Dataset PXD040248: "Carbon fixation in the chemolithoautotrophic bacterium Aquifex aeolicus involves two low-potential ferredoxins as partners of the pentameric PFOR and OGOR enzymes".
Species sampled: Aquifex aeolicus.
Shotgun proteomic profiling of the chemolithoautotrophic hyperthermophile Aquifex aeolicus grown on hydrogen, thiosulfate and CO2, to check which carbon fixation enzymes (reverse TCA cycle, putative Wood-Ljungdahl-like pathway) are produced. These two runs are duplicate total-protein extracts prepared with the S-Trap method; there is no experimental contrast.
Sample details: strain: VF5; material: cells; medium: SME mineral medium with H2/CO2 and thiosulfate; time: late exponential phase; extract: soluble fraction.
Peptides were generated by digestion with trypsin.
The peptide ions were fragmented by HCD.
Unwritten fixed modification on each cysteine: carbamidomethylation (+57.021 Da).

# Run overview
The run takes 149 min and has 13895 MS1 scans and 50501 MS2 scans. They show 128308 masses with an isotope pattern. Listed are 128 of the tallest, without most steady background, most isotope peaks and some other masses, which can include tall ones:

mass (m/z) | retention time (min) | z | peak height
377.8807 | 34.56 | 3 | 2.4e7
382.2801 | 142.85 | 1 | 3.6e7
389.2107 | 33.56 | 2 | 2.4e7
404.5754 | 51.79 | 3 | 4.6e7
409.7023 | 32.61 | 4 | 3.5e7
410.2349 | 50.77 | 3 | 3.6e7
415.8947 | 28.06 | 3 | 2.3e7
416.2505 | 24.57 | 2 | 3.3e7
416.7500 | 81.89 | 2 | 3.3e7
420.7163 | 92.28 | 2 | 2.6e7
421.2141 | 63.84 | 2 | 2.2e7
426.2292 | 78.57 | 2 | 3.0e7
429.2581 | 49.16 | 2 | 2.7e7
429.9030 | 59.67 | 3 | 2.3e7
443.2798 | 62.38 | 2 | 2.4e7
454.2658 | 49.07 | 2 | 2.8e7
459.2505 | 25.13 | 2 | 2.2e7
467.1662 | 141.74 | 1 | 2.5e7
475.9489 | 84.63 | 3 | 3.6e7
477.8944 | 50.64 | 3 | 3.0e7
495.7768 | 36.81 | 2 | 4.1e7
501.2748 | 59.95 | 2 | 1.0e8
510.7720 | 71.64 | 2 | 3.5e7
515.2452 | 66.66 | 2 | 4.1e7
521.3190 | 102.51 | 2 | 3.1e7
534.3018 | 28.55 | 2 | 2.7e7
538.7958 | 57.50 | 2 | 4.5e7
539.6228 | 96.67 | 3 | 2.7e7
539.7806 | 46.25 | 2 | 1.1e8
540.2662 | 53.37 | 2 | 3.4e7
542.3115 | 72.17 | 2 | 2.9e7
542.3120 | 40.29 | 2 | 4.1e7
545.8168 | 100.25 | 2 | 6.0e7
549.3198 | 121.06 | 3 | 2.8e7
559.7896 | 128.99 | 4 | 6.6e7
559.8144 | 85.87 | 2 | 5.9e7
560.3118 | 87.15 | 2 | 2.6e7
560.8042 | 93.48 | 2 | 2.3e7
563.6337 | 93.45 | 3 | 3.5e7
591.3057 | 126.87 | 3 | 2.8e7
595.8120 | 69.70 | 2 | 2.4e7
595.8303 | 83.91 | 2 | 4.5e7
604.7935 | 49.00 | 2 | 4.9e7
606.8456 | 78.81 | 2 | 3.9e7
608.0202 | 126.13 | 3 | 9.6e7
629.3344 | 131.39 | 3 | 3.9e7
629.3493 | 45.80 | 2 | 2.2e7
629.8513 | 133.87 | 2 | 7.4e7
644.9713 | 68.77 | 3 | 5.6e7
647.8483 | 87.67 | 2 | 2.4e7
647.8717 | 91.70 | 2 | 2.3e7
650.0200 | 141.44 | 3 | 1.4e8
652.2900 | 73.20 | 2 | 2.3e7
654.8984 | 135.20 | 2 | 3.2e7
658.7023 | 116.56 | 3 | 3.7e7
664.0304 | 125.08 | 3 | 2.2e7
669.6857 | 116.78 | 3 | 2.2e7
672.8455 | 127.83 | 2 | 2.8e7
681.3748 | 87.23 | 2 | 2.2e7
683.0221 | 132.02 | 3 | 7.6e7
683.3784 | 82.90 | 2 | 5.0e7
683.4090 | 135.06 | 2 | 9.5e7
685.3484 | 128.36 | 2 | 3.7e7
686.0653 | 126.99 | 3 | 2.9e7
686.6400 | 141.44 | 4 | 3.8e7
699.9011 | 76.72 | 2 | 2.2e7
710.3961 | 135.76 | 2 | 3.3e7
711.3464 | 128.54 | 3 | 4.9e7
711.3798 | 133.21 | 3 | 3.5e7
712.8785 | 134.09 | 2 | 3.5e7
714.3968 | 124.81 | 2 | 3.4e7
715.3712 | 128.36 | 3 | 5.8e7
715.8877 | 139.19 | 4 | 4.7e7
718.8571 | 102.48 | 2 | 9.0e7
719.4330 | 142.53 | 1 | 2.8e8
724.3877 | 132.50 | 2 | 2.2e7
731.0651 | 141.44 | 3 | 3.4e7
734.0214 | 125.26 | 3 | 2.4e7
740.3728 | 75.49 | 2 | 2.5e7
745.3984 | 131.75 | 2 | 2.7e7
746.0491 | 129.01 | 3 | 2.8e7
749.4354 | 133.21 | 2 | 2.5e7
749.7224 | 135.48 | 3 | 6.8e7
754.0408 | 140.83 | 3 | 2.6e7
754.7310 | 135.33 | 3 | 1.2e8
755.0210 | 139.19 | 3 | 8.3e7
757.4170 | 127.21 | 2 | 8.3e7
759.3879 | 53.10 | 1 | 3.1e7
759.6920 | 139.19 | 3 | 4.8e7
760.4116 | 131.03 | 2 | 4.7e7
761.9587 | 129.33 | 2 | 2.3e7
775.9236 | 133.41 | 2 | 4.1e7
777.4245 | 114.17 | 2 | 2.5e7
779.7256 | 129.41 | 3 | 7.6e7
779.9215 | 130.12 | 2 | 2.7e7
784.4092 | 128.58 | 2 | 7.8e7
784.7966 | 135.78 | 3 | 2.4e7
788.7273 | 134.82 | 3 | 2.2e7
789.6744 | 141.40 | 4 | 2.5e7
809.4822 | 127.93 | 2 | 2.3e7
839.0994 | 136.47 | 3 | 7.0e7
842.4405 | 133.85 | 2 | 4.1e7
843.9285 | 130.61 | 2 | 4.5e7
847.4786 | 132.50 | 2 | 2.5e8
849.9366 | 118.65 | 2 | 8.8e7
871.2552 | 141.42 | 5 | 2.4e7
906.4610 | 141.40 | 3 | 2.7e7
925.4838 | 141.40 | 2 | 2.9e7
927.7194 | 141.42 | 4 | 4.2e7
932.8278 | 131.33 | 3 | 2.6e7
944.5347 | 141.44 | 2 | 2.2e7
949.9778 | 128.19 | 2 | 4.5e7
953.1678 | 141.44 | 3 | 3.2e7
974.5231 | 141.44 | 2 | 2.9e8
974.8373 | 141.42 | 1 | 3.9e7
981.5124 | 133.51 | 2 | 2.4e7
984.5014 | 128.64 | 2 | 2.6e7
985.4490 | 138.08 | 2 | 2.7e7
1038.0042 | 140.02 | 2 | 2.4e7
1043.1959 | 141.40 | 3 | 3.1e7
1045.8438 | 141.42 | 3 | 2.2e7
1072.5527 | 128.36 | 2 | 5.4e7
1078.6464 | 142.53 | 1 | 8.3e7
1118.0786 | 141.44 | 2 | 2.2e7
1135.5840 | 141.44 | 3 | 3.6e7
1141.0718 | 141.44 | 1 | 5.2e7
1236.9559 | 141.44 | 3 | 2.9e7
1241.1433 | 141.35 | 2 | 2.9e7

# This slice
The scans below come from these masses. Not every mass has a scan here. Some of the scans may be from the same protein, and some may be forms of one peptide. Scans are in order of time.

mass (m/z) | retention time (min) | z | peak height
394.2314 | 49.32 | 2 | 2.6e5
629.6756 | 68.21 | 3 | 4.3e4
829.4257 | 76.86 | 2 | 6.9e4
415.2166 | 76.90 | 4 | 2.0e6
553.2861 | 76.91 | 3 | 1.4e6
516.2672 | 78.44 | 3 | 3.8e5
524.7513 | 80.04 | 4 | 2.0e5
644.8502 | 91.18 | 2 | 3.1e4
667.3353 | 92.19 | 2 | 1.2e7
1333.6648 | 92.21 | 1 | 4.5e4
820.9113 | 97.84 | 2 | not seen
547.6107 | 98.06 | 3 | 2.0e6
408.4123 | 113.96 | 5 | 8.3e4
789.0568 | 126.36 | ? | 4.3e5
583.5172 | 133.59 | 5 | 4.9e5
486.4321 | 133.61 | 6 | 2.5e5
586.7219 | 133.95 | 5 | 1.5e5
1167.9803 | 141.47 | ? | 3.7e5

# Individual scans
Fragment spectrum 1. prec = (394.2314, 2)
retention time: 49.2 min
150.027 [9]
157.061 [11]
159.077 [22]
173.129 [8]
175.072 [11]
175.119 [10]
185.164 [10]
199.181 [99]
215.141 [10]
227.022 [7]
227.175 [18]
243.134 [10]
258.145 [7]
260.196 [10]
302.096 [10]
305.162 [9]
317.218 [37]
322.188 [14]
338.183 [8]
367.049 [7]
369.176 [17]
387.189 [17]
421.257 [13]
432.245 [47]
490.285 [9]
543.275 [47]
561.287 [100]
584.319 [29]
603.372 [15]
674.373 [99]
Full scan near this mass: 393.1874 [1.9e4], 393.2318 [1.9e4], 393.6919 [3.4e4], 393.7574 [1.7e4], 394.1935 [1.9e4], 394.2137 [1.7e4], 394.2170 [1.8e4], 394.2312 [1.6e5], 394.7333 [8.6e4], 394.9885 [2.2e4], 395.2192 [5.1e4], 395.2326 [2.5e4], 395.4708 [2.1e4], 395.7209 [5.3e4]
Marked peaks:
432.245: y4
561.287: y5
674.373: y6
227.175: b2
543.275: y5-H2O
199.181: a2
215.141: LE-CO internal
243.134: LE internal
Leading candidate: LLEEVGK
Confidence: 0.85
Protein: Signal recognition particle receptor FtsY (ftsY, A0A9D0YNW3)

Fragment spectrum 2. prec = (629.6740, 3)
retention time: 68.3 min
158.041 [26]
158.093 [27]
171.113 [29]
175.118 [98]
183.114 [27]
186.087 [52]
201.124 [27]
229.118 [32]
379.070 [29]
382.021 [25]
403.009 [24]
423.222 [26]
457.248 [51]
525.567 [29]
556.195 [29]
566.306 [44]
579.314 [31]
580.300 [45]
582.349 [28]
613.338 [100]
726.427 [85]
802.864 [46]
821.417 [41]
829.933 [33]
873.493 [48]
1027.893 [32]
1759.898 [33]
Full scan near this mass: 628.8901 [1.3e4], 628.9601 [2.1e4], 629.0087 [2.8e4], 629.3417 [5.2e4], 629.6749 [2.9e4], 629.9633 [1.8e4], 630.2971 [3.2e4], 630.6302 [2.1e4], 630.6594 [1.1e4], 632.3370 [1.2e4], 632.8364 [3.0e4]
Marked peaks:
175.118: y1
457.248: y5
613.338: y7
726.427: y8
873.493: y9
579.314: y11++
580.300: b9++
158.093: y1-NH3
171.113: IG internal
Leading candidate: VKQKEDFHFIGVGPAGR selected as M+2
Confidence: 0.90
Protein: OsmC family peroxiredoxin (aq_1515, O67481)

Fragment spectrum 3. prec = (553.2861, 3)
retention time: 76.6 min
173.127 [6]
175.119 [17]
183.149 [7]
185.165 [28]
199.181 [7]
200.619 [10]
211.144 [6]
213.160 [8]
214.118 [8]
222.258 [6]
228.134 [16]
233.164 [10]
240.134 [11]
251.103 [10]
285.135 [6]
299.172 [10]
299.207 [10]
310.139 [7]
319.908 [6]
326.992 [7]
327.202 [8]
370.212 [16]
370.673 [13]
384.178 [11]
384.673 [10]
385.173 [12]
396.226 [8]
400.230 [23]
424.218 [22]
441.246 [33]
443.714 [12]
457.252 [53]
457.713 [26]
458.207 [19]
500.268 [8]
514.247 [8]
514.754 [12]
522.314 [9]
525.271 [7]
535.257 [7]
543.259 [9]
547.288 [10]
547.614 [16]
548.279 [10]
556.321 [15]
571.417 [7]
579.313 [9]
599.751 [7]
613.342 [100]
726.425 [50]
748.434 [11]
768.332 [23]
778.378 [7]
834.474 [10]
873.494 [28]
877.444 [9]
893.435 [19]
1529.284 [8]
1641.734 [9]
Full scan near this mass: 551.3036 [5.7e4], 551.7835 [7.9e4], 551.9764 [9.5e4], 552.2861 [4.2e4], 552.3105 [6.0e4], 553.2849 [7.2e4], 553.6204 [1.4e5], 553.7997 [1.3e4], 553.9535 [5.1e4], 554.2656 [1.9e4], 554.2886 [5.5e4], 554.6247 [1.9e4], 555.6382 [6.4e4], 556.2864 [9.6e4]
Marked peaks:
175.119: y1
400.230: y4
200.619: y4++
457.252: y5
556.321: y6
613.342: y7
726.425: y8
873.494: y9
579.313: y11++
240.134: b2-NH3
768.332: b6-NH3
384.178: b6-H2O++
384.673: b6-NH3++
457.713: b7-H2O++
458.207: b7-NH3++
543.259: b9-NH3++
547.288: parent-H2O+++
547.614: parent-NH3+++
214.118: GVG internal
285.135: FH internal
327.202: IGVG internal
Leading candidate: QKEDFHFIGVGPAGR
Confidence: 0.99
Protein: OsmC family peroxiredoxin (aq_1515, O67481)

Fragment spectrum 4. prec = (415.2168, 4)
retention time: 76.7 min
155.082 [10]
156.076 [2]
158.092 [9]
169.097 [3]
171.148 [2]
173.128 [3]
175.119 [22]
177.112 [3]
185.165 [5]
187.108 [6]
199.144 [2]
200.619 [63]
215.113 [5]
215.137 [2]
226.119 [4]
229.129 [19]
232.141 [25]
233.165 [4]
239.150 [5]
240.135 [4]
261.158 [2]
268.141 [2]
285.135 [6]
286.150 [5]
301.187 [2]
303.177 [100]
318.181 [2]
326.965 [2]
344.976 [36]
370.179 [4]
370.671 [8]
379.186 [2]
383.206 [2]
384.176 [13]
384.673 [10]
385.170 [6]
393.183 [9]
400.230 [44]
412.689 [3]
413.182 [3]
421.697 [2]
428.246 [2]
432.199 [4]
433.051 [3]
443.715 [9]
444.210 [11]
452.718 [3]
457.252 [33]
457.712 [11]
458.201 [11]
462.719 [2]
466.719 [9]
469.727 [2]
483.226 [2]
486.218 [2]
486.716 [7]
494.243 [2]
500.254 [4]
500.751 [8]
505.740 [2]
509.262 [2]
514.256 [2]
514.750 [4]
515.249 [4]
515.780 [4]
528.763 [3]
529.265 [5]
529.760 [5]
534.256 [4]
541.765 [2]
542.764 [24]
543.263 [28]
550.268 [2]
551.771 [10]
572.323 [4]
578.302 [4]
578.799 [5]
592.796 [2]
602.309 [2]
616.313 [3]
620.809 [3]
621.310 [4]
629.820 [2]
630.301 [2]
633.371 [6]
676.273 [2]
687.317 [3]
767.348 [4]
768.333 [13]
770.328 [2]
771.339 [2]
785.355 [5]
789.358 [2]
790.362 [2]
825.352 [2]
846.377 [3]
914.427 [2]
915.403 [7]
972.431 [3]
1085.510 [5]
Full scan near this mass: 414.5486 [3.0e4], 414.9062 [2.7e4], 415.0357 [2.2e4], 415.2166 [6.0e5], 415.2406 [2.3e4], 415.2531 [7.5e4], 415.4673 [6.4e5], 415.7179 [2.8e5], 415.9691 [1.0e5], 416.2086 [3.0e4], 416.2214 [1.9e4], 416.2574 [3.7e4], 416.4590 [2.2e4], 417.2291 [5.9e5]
Same neutral mass as scan 3, in a different charge state and at about the same time. Recurring here: that scan's y1, y4, y4++ and y5.
Marked peaks:
175.119: y1
232.141: y2
303.177: y3
400.230: y4
200.619: y4++
457.252: y5
229.129: y5++
785.355: b6
393.183: b6++
466.719: b7++
551.771: b9++
629.820: b11++
158.092: y1-NH3
215.113: y2-NH3
286.150: y3-NH3
383.206: y4-NH3
239.150: b2-H2O
240.135: b2-NH3
767.348: b6-H2O
768.333: b6-NH3
384.176: b6-H2O++
384.673: b6-NH3++
915.403: b7-NH3
457.712: b7-H2O++
458.201: b7-NH3++
514.256: b8-H2O++
514.750: b8-NH3++
1085.510: b9-NH3
542.764: b9-H2O++
592.796: b10-NH3++
620.809: b11-H2O++
155.082: GP internal
169.097: PA internal
226.119: GPA internal
233.165: FI-CO internal
261.158: FI internal
285.135: FH internal
318.181: FIG internal
515.249: b8-NH3++ isotope
543.263: b9-H2O++ isotope
621.310: b11-H2O++ isotope
Leading candidate: QKEDFHFIGVGPAGR
Confidence: 0.99
Protein: OsmC family peroxiredoxin (aq_1515, O67481)

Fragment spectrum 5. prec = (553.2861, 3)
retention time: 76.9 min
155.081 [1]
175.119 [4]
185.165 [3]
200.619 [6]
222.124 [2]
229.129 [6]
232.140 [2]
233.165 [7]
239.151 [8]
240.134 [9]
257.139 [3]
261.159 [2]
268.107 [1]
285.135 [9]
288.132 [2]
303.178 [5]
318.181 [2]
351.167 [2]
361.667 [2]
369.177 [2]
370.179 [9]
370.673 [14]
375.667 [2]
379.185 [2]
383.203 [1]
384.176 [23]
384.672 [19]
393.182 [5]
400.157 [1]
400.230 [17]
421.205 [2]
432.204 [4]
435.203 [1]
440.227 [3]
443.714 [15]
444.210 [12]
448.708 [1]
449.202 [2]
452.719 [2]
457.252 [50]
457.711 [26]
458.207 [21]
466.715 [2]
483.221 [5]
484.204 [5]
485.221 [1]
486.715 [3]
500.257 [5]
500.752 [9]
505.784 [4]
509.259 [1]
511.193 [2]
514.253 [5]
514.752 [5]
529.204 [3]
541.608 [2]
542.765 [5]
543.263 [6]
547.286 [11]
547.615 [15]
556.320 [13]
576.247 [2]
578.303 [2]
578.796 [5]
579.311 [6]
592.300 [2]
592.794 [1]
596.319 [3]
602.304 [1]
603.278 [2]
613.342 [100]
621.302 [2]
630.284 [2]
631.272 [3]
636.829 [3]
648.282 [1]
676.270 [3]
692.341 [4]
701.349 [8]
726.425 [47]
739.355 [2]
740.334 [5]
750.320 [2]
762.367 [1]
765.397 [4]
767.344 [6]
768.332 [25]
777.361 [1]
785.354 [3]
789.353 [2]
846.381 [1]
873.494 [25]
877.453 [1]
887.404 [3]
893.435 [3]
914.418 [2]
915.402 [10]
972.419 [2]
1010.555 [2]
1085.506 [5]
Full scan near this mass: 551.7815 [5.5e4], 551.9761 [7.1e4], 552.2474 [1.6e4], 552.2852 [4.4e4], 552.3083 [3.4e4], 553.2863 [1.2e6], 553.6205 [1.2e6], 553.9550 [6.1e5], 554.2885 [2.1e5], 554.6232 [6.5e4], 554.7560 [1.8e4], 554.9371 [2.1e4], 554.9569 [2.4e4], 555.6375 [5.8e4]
Same precursor as scan 3 and at about the same time. The peaks in common include that scan's y4, y4++, y5, y6, y7, y8, y9 and y11++.
Marked peaks:
175.119: y1
232.140: y2
303.178: y3
400.230: y4
200.619: y4++
457.252: y5
229.129: y5++
556.320: y6
613.342: y7
726.425: y8
873.494: y9
1010.555: y10
505.784: y10++
579.311: y11++
636.829: y12++
701.349: y13++
765.397: y14++
785.354: b6
393.182: b6++
466.715: b7++
383.203: y4-NH3
440.227: y5-NH3
596.319: y7-NH3
692.341: y13-H2O++
239.151: b2-H2O
240.134: b2-NH3
369.177: b3-NH3
483.221: b4-H2O
484.204: b4-NH3
630.284: b5-H2O
631.272: b5-NH3
767.344: b6-H2O
768.332: b6-NH3
384.176: b6-H2O++
384.672: b6-NH3++
914.418: b7-H2O
915.402: b7-NH3
457.711: b7-H2O++
458.207: b7-NH3++
514.253: b8-H2O++
1085.506: b9-NH3
542.765: b9-H2O++
592.300: b10-H2O++
592.794: b10-NH3++
621.302: b11-NH3++
547.286: parent-H2O+++
547.615: parent-NH3+++
155.081: GP internal
233.165: FI-CO internal
257.139: FH-CO internal
261.159: FI internal
285.135: FH internal
318.181: FIG internal
432.204: FHF internal
529.204: EDFH internal
514.752: b8-H2O++ isotope
543.263: b9-H2O++ isotope
Leading candidate: QKEDFHFIGVGPAGR
Confidence: 0.99
Protein: OsmC family peroxiredoxin (aq_1515, O67481)

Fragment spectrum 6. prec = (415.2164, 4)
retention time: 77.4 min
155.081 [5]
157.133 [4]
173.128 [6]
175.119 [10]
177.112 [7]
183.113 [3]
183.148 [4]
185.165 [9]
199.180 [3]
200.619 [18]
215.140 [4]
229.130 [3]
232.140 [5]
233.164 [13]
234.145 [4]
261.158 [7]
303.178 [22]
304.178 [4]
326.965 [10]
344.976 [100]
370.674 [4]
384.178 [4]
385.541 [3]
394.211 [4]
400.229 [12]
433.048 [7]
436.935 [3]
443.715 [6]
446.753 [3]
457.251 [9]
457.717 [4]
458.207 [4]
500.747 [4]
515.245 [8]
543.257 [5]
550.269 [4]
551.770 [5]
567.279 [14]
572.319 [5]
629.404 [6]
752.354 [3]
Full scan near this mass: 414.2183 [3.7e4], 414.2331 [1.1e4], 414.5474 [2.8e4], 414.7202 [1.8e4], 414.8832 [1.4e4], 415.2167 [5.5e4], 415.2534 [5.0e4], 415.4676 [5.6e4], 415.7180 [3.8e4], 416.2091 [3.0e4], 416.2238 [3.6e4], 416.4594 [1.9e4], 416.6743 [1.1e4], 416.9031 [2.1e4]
Same neutral mass as scan 3, in a different charge state. Shared peaks include that scan's y1, y4, y4++ and y5.
Marked peaks:
175.119: y1
232.140: y2
303.178: y3
400.229: y4
200.619: y4++
457.251: y5
229.130: y5++
551.770: b9++
384.178: b6-H2O++
457.717: b7-H2O++
458.207: b7-NH3++
543.257: b9-NH3++
Leading candidate: QKEDFHFIGVGPAGR
Confidence: 0.90
Protein: OsmC family peroxiredoxin (aq_1515, O67481)

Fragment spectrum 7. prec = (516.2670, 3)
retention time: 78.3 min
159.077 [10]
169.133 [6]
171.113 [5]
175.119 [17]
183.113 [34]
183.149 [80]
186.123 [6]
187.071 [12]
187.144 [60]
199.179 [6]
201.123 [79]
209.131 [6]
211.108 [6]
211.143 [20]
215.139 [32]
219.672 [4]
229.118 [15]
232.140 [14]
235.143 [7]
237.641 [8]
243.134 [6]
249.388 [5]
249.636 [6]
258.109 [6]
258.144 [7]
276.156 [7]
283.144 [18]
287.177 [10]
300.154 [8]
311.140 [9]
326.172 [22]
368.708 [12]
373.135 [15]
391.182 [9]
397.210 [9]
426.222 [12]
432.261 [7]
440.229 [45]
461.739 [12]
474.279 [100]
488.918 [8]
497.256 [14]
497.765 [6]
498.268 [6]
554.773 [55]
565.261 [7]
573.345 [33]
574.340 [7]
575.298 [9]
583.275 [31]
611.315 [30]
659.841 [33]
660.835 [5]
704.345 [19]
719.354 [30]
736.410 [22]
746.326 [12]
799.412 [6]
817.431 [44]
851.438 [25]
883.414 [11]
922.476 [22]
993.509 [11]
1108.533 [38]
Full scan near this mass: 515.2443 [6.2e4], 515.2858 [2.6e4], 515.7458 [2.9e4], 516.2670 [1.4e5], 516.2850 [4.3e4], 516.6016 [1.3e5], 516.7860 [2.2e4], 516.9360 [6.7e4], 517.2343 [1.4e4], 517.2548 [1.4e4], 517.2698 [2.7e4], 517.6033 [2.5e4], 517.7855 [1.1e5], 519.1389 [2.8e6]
Marked peaks:
175.119: y1
232.140: y2
209.131: y4++
474.279: y5
237.641: y5++
573.345: y6
287.177: y6++
736.410: y7
368.708: y7++
851.438: y8
426.222: y8++
922.476: y9
461.739: y9++
993.509: y10
497.256: y10++
1108.533: y11
554.773: y11++
611.315: y12++
659.841: y13++
440.229: y13+++
229.118: b2
326.172: b3
211.108: b2-H2O
201.123: a2
159.077: DA-CO internal
183.149: PI-CO internal
186.123: GK internal
187.071: DA internal
211.143: PI internal
258.109: DAA internal
300.154: IDA internal
373.135: DAAD internal
397.210: PIDA internal
583.275: PIDAAD internal
Leading candidate: EVPIDAADYVGGKGR
Confidence: 0.99
Protein: OsmC family peroxiredoxin (aq_1515, O67481)

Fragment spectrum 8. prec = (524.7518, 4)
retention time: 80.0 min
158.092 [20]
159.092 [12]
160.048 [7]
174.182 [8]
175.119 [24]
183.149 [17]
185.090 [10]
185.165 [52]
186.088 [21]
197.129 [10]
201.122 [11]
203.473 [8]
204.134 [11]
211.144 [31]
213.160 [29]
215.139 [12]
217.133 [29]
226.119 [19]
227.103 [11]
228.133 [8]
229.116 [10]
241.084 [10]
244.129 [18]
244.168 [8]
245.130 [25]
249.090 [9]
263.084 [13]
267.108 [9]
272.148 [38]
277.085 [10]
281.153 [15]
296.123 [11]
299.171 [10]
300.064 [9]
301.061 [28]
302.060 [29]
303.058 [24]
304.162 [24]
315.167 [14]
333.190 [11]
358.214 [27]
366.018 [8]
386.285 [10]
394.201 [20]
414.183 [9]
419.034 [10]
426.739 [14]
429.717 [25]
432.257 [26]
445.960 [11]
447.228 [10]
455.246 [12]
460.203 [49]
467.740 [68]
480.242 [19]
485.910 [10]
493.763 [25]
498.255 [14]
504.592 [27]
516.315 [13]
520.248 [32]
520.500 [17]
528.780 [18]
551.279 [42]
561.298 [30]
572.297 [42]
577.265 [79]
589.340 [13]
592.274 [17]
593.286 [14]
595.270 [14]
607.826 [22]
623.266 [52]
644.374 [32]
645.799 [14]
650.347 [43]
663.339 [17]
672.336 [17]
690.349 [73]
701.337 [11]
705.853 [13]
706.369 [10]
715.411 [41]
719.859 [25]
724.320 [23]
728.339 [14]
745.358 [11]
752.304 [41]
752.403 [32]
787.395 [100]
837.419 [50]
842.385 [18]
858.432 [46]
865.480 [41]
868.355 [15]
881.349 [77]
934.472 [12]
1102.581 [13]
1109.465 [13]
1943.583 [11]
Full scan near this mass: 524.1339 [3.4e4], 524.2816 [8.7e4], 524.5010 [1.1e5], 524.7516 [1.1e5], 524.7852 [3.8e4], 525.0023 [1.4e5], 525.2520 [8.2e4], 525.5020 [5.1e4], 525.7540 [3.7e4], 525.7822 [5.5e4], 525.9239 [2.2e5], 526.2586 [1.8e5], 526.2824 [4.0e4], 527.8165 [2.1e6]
Marked peaks: none
Leading candidate: unknown

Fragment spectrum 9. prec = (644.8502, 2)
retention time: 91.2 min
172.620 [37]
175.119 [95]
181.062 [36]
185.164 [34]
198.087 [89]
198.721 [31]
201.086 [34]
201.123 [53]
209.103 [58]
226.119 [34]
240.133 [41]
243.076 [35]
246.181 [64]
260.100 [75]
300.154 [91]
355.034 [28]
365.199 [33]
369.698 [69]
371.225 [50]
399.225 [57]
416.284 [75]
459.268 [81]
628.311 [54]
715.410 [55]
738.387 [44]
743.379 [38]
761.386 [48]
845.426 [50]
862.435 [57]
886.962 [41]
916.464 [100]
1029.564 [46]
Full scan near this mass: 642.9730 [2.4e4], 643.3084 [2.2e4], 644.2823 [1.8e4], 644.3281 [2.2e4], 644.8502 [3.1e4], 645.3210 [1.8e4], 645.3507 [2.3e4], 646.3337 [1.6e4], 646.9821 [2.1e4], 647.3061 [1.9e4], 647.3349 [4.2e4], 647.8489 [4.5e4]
Marked peaks: none
Leading candidate: no peptide assigned

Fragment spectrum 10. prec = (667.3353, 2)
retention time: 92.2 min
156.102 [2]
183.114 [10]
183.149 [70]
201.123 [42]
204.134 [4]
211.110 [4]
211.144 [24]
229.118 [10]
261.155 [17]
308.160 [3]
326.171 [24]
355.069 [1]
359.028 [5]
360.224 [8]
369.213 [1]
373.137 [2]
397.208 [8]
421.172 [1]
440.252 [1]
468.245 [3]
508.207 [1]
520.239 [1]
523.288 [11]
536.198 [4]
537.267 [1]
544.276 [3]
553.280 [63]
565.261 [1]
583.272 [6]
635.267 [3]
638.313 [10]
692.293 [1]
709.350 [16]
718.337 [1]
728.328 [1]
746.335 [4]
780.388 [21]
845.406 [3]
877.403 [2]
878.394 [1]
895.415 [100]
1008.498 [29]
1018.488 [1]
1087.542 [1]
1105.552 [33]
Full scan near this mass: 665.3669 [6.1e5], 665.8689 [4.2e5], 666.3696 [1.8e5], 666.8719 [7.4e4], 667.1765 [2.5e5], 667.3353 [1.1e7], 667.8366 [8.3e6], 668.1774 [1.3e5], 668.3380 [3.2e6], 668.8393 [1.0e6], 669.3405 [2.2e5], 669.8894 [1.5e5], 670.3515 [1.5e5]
Compared with scan 7, the neutral mass is about 213.12 Da lighter. Shared peaks include scan 7's b2 and b3. Shifted by that mass: scan 7's y5 to 261.155 (y3 here), y6 to 360.224 (y4 here), y7 to 523.288 (y5 here), y8 to 638.313 (y6 here), y9 to 709.350 (y7 here).
Marked peaks:
204.134: y2
261.155: y3
360.224: y4
523.288: y5
638.313: y6
709.350: y7
780.388: y8
895.415: y9
1008.498: y10
1105.552: y11
553.280: y11++
229.118: b2
326.171: b3
877.403: y9-H2O
878.394: y9-NH3
1087.542: y11-H2O
544.276: y11-H2O++
211.110: b2-H2O
308.160: b3-H2O
201.123: a2
183.149: PI-CO internal
211.144: PI internal
373.137: DAAD internal
397.208: PIDA internal
421.172: AADY internal
468.245: PIDAA internal
583.272: PIDAAD internal
Leading candidate: EVPIDAADYVGGK
Confidence: 0.99
Protein: OsmC family peroxiredoxin (aq_1515, O67481)

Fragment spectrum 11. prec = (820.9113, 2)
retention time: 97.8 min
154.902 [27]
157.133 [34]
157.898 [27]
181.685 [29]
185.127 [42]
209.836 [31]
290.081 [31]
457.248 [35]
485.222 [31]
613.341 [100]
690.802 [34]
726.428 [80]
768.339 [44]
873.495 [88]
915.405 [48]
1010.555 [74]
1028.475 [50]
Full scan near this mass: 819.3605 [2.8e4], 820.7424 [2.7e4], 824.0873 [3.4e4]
Compared with scan 3, the neutral mass is about 17.03 Da lighter. Shared peaks include that scan's y5, y7, y8 and y9.
Marked peaks:
457.248: y5
613.341: y7
726.428: y8
873.495: y9
1010.555: y10
768.339: b6
915.405: b7
1028.475: b8
Leading candidate: [Gln->pyro-Glu]-QKEDFHFIGVGPAGR
Confidence: 0.90
Protein: OsmC family peroxiredoxin (aq_1515, O67481)

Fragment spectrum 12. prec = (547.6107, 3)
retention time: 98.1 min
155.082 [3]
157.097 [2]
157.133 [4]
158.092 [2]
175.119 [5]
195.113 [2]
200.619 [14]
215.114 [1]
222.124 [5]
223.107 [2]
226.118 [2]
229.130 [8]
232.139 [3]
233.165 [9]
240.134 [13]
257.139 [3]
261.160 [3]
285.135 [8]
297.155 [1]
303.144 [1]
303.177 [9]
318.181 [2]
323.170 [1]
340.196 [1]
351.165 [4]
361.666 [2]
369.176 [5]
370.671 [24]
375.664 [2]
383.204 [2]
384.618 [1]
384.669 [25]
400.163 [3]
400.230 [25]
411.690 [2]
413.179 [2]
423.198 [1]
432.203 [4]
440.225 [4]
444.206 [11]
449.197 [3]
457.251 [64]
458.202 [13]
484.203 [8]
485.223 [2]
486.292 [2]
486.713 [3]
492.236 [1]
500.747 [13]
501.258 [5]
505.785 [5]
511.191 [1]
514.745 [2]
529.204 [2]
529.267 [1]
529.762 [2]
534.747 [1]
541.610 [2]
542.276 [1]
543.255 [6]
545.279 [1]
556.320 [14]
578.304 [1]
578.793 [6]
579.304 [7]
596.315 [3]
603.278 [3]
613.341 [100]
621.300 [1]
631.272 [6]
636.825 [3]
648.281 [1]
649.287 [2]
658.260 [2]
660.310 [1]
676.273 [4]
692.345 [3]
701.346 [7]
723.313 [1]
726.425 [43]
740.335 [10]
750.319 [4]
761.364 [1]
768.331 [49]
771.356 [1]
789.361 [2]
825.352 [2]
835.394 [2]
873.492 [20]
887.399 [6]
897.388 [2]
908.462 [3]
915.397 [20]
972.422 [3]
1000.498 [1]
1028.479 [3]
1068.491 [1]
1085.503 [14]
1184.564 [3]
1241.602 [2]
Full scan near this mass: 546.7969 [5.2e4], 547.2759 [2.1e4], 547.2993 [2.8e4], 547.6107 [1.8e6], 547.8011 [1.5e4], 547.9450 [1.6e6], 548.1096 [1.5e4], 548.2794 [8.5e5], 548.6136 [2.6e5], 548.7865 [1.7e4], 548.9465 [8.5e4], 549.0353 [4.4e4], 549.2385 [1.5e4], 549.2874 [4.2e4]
The same neutral mass as scan 11, at another charge and at about the same time. Shared peaks include scan 11's b6, b7, b8, y5, y7, y8 and y9.
Marked peaks:
175.119: y1
232.139: y2
303.177: y3
400.230: y4
200.619: y4++
457.251: y5
229.130: y5++
556.320: y6
613.341: y7
726.425: y8
873.492: y9
505.785: y10++
636.825: y12++
701.346: y13++
240.134: b2
369.176: b3
484.203: b4
631.272: b5
768.331: b6
384.669: b6++
915.397: b7
458.202: b7++
1028.479: b8
514.745: b8++
1085.503: b9
543.255: b9++
1184.564: b10
1241.602: b11
621.300: b11++
158.092: y1-NH3
215.114: y2-NH3
383.204: y4-NH3
440.225: y5-NH3
596.315: y7-NH3
692.345: y13-H2O++
222.124: b2-H2O
223.107: b2-NH3
351.165: b3-H2O
750.319: b6-H2O
375.664: b6-H2O++
897.388: b7-H2O
449.197: b7-H2O++
534.747: b9-NH3++
603.278: a5
740.335: a6
887.399: a7
541.610: parent-H2O+++
155.082: GP internal
157.097: GV internal
226.118: GPA internal
233.165: FI-CO internal
257.139: FH-CO internal
261.160: FI internal
285.135: FH internal
318.181: FIG internal
400.163: DFH internal
432.203: FHF internal
529.204: EDFH internal
Leading candidate: [Gln->pyro-Glu]-QKEDFHFIGVGPAGR
Confidence: 0.99
Protein: OsmC family peroxiredoxin (aq_1515, O67481)

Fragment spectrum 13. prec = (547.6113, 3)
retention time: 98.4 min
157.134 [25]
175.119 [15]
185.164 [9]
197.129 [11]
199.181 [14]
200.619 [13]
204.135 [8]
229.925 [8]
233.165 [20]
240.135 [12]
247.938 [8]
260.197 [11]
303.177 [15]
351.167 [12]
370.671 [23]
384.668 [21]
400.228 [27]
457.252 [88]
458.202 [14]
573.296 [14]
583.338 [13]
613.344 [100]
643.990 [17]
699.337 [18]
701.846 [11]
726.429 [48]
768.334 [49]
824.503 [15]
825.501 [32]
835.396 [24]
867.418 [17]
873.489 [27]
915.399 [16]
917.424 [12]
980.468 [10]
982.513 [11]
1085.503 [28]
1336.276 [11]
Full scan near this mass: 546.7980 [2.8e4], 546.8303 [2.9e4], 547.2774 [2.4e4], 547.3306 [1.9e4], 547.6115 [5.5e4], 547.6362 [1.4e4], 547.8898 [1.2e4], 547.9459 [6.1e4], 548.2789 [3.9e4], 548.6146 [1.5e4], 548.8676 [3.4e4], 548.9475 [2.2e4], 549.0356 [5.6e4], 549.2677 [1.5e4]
Same precursor as scan 12 and at about the same time. Shared peaks include scan 12's y1, y3, y4, y4++, y5, y7, y8 and y9.
Marked peaks:
175.119: y1
303.177: y3
400.228: y4
200.619: y4++
457.252: y5
613.344: y7
726.429: y8
873.489: y9
240.135: b2
768.334: b6
384.668: b6++
915.399: b7
458.202: b7++
1085.503: b9
351.167: b3-H2O
Leading candidate: [Gln->pyro-Glu]-QKEDFHFIGVGPAGR
Confidence: 0.99
Protein: OsmC family peroxiredoxin (aq_1515, O67481)

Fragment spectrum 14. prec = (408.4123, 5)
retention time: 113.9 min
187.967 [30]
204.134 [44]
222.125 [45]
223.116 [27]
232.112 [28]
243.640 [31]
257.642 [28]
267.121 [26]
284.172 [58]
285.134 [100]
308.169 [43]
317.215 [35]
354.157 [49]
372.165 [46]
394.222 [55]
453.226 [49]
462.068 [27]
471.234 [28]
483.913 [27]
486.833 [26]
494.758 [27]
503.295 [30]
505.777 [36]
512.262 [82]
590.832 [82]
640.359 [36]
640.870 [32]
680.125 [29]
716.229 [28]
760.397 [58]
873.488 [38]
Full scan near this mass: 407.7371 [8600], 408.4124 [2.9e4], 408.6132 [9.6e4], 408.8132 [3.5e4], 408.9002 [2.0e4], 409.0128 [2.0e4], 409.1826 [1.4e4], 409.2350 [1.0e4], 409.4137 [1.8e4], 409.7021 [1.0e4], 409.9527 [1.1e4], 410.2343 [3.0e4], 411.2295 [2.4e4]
Marked peaks:
284.172: y2
760.397: y6
873.488: y7
505.777: y8++
590.832: y10++
394.222: y10+++
640.359: y11++
285.134: b2
372.165: b3
471.234: b4
267.121: b2-H2O
354.157: b3-H2O
453.226: b4-H2O
308.169: GIH internal
Leading candidate: FHSVAGCVGIHLYEALHK
Confidence: 0.99
Protein: OsmC family peroxiredoxin (aq_1515, O67481)

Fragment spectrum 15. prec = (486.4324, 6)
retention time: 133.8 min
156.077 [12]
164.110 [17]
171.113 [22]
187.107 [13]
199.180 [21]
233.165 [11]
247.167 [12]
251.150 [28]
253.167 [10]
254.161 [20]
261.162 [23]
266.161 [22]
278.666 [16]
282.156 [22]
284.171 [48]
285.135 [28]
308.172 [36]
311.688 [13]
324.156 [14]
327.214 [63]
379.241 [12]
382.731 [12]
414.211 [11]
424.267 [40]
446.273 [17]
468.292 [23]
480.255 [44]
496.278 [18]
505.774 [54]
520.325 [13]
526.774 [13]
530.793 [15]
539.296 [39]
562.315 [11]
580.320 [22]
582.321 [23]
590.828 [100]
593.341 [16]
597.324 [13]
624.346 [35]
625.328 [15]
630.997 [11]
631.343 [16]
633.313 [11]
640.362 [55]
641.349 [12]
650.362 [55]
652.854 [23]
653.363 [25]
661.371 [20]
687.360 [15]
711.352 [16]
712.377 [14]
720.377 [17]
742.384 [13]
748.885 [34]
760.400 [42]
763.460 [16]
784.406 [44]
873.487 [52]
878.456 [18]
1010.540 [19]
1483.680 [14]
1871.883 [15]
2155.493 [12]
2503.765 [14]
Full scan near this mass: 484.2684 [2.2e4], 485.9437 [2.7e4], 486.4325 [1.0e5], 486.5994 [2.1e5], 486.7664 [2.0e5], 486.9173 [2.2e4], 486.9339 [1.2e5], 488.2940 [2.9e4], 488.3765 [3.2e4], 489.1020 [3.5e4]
Against scan 14, the neutral mass is about 875.53 Da heavier. Shared peaks include that scan's y2, y6, y7, y8++, y10++ and y11++.
Marked peaks:
284.171: y2
468.292: y4
760.400: y6
873.487: y7
1010.540: y8
505.774: y8++
562.315: y9++
590.828: y10++
640.362: y11++
720.377: y12++
748.885: y13++
784.406: y14++
630.997: y17+++
171.113: b2
327.214: b3
164.110: b3++
424.267: b4
261.162: b5++
650.362: b6
624.346: b11++
266.161: y2-H2O
742.384: y6-H2O
187.107: SV internal
251.150: IH internal
254.161: RP internal
285.135: FH internal
308.172: GIH internal
324.156: PPE internal
414.211: HLY internal
480.255: RPPE internal
Leading candidate: GIRPPELLFHSVAGCVGIHLYEALHK
Confidence: 0.99
Protein: OsmC family peroxiredoxin (aq_1515, O67481)

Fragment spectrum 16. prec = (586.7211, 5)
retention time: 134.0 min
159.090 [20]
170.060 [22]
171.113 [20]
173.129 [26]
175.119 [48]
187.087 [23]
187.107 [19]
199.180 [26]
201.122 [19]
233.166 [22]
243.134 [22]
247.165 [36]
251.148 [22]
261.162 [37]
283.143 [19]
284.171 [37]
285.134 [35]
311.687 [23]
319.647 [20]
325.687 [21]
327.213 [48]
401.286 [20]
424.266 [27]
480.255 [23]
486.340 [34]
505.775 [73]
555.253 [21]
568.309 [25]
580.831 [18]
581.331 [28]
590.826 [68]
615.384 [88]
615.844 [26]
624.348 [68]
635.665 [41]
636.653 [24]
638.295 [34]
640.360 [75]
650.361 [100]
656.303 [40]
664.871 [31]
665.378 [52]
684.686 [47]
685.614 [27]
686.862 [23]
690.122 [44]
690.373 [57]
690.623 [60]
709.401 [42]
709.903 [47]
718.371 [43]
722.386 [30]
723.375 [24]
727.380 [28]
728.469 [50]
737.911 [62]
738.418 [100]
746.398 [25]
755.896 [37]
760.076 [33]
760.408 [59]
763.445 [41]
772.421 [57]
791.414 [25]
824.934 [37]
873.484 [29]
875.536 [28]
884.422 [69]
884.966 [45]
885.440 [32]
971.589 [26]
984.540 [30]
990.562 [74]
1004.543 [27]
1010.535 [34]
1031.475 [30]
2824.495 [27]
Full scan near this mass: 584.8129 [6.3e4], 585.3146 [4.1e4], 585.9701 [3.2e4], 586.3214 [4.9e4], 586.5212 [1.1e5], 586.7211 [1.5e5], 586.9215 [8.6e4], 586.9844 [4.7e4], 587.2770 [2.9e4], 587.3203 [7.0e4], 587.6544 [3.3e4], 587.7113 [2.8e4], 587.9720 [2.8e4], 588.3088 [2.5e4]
Marked peaks:
284.171: y2
873.484: y7
1010.535: y8
505.775: y8++
590.826: y10++
640.360: y11++
635.665: y17+++
684.686: y18+++
722.386: y19+++
760.076: y20+++
171.113: b2
327.213: b3
424.266: b4
261.162: b5++
650.361: b6
325.687: b6++
763.445: b7
580.831: b10++
624.348: b11++
824.934: b15++
480.255: RPPE internal
581.331: b10++ isotope
760.408: y20+++ isotope
Leading candidate: GIRPPELLFHSIAGCVGIHLYEALHK selected as M+2
Confidence: 0.95
Protein: a variant or close relative of OsmC family peroxiredoxin (aq_1515, O67481)

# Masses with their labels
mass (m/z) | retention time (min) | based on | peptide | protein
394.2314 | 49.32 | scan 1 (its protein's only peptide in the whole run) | LLEEVGK | ftsY (rests on one peptide)
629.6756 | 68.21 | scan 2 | VKQKEDFHFIGVGPAGR selected as M+2 | OsmC family peroxiredoxin (O67481)
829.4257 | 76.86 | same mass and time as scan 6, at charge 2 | QKEDFHFIGVGPAGR | OsmC family peroxiredoxin (O67481)
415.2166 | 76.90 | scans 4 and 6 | QKEDFHFIGVGPAGR | OsmC family peroxiredoxin (O67481)
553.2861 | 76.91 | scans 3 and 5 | QKEDFHFIGVGPAGR | OsmC family peroxiredoxin (O67481)
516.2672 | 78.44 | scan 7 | EVPIDAADYVGGKGR | OsmC family peroxiredoxin (O67481)
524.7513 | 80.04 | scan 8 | not assigned | -
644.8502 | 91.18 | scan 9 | not assigned | -
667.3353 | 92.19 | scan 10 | EVPIDAADYVGGK | OsmC family peroxiredoxin (O67481)
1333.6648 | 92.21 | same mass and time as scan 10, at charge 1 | EVPIDAADYVGGK | OsmC family peroxiredoxin (O67481)
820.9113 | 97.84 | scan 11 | [Gln->pyro-Glu]-QKEDFHFIGVGPAGR | OsmC family peroxiredoxin (O67481)
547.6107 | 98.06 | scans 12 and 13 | [Gln->pyro-Glu]-QKEDFHFIGVGPAGR | OsmC family peroxiredoxin (O67481)
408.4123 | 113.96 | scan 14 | FHSVAGCVGIHLYEALHK | OsmC family peroxiredoxin (O67481)
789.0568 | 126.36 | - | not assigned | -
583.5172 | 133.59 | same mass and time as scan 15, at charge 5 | GIRPPELLFHSVAGCVGIHLYEALHK | OsmC family peroxiredoxin (O67481)
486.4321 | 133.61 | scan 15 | GIRPPELLFHSVAGCVGIHLYEALHK | OsmC family peroxiredoxin (O67481)
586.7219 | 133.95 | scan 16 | GIRPPELLFHSIAGCVGIHLYEALHK selected as M+2 | a variant or close relative of OsmC family peroxiredoxin (O67481)
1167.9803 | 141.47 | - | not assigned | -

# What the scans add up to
- Scans 2, 3, 4, 5, 6, 7, 10, 11, 12, 13, 14, 15 and 16: 7 peptides of OsmC family peroxiredoxin (aq_1515, O67481) or of its close relatives.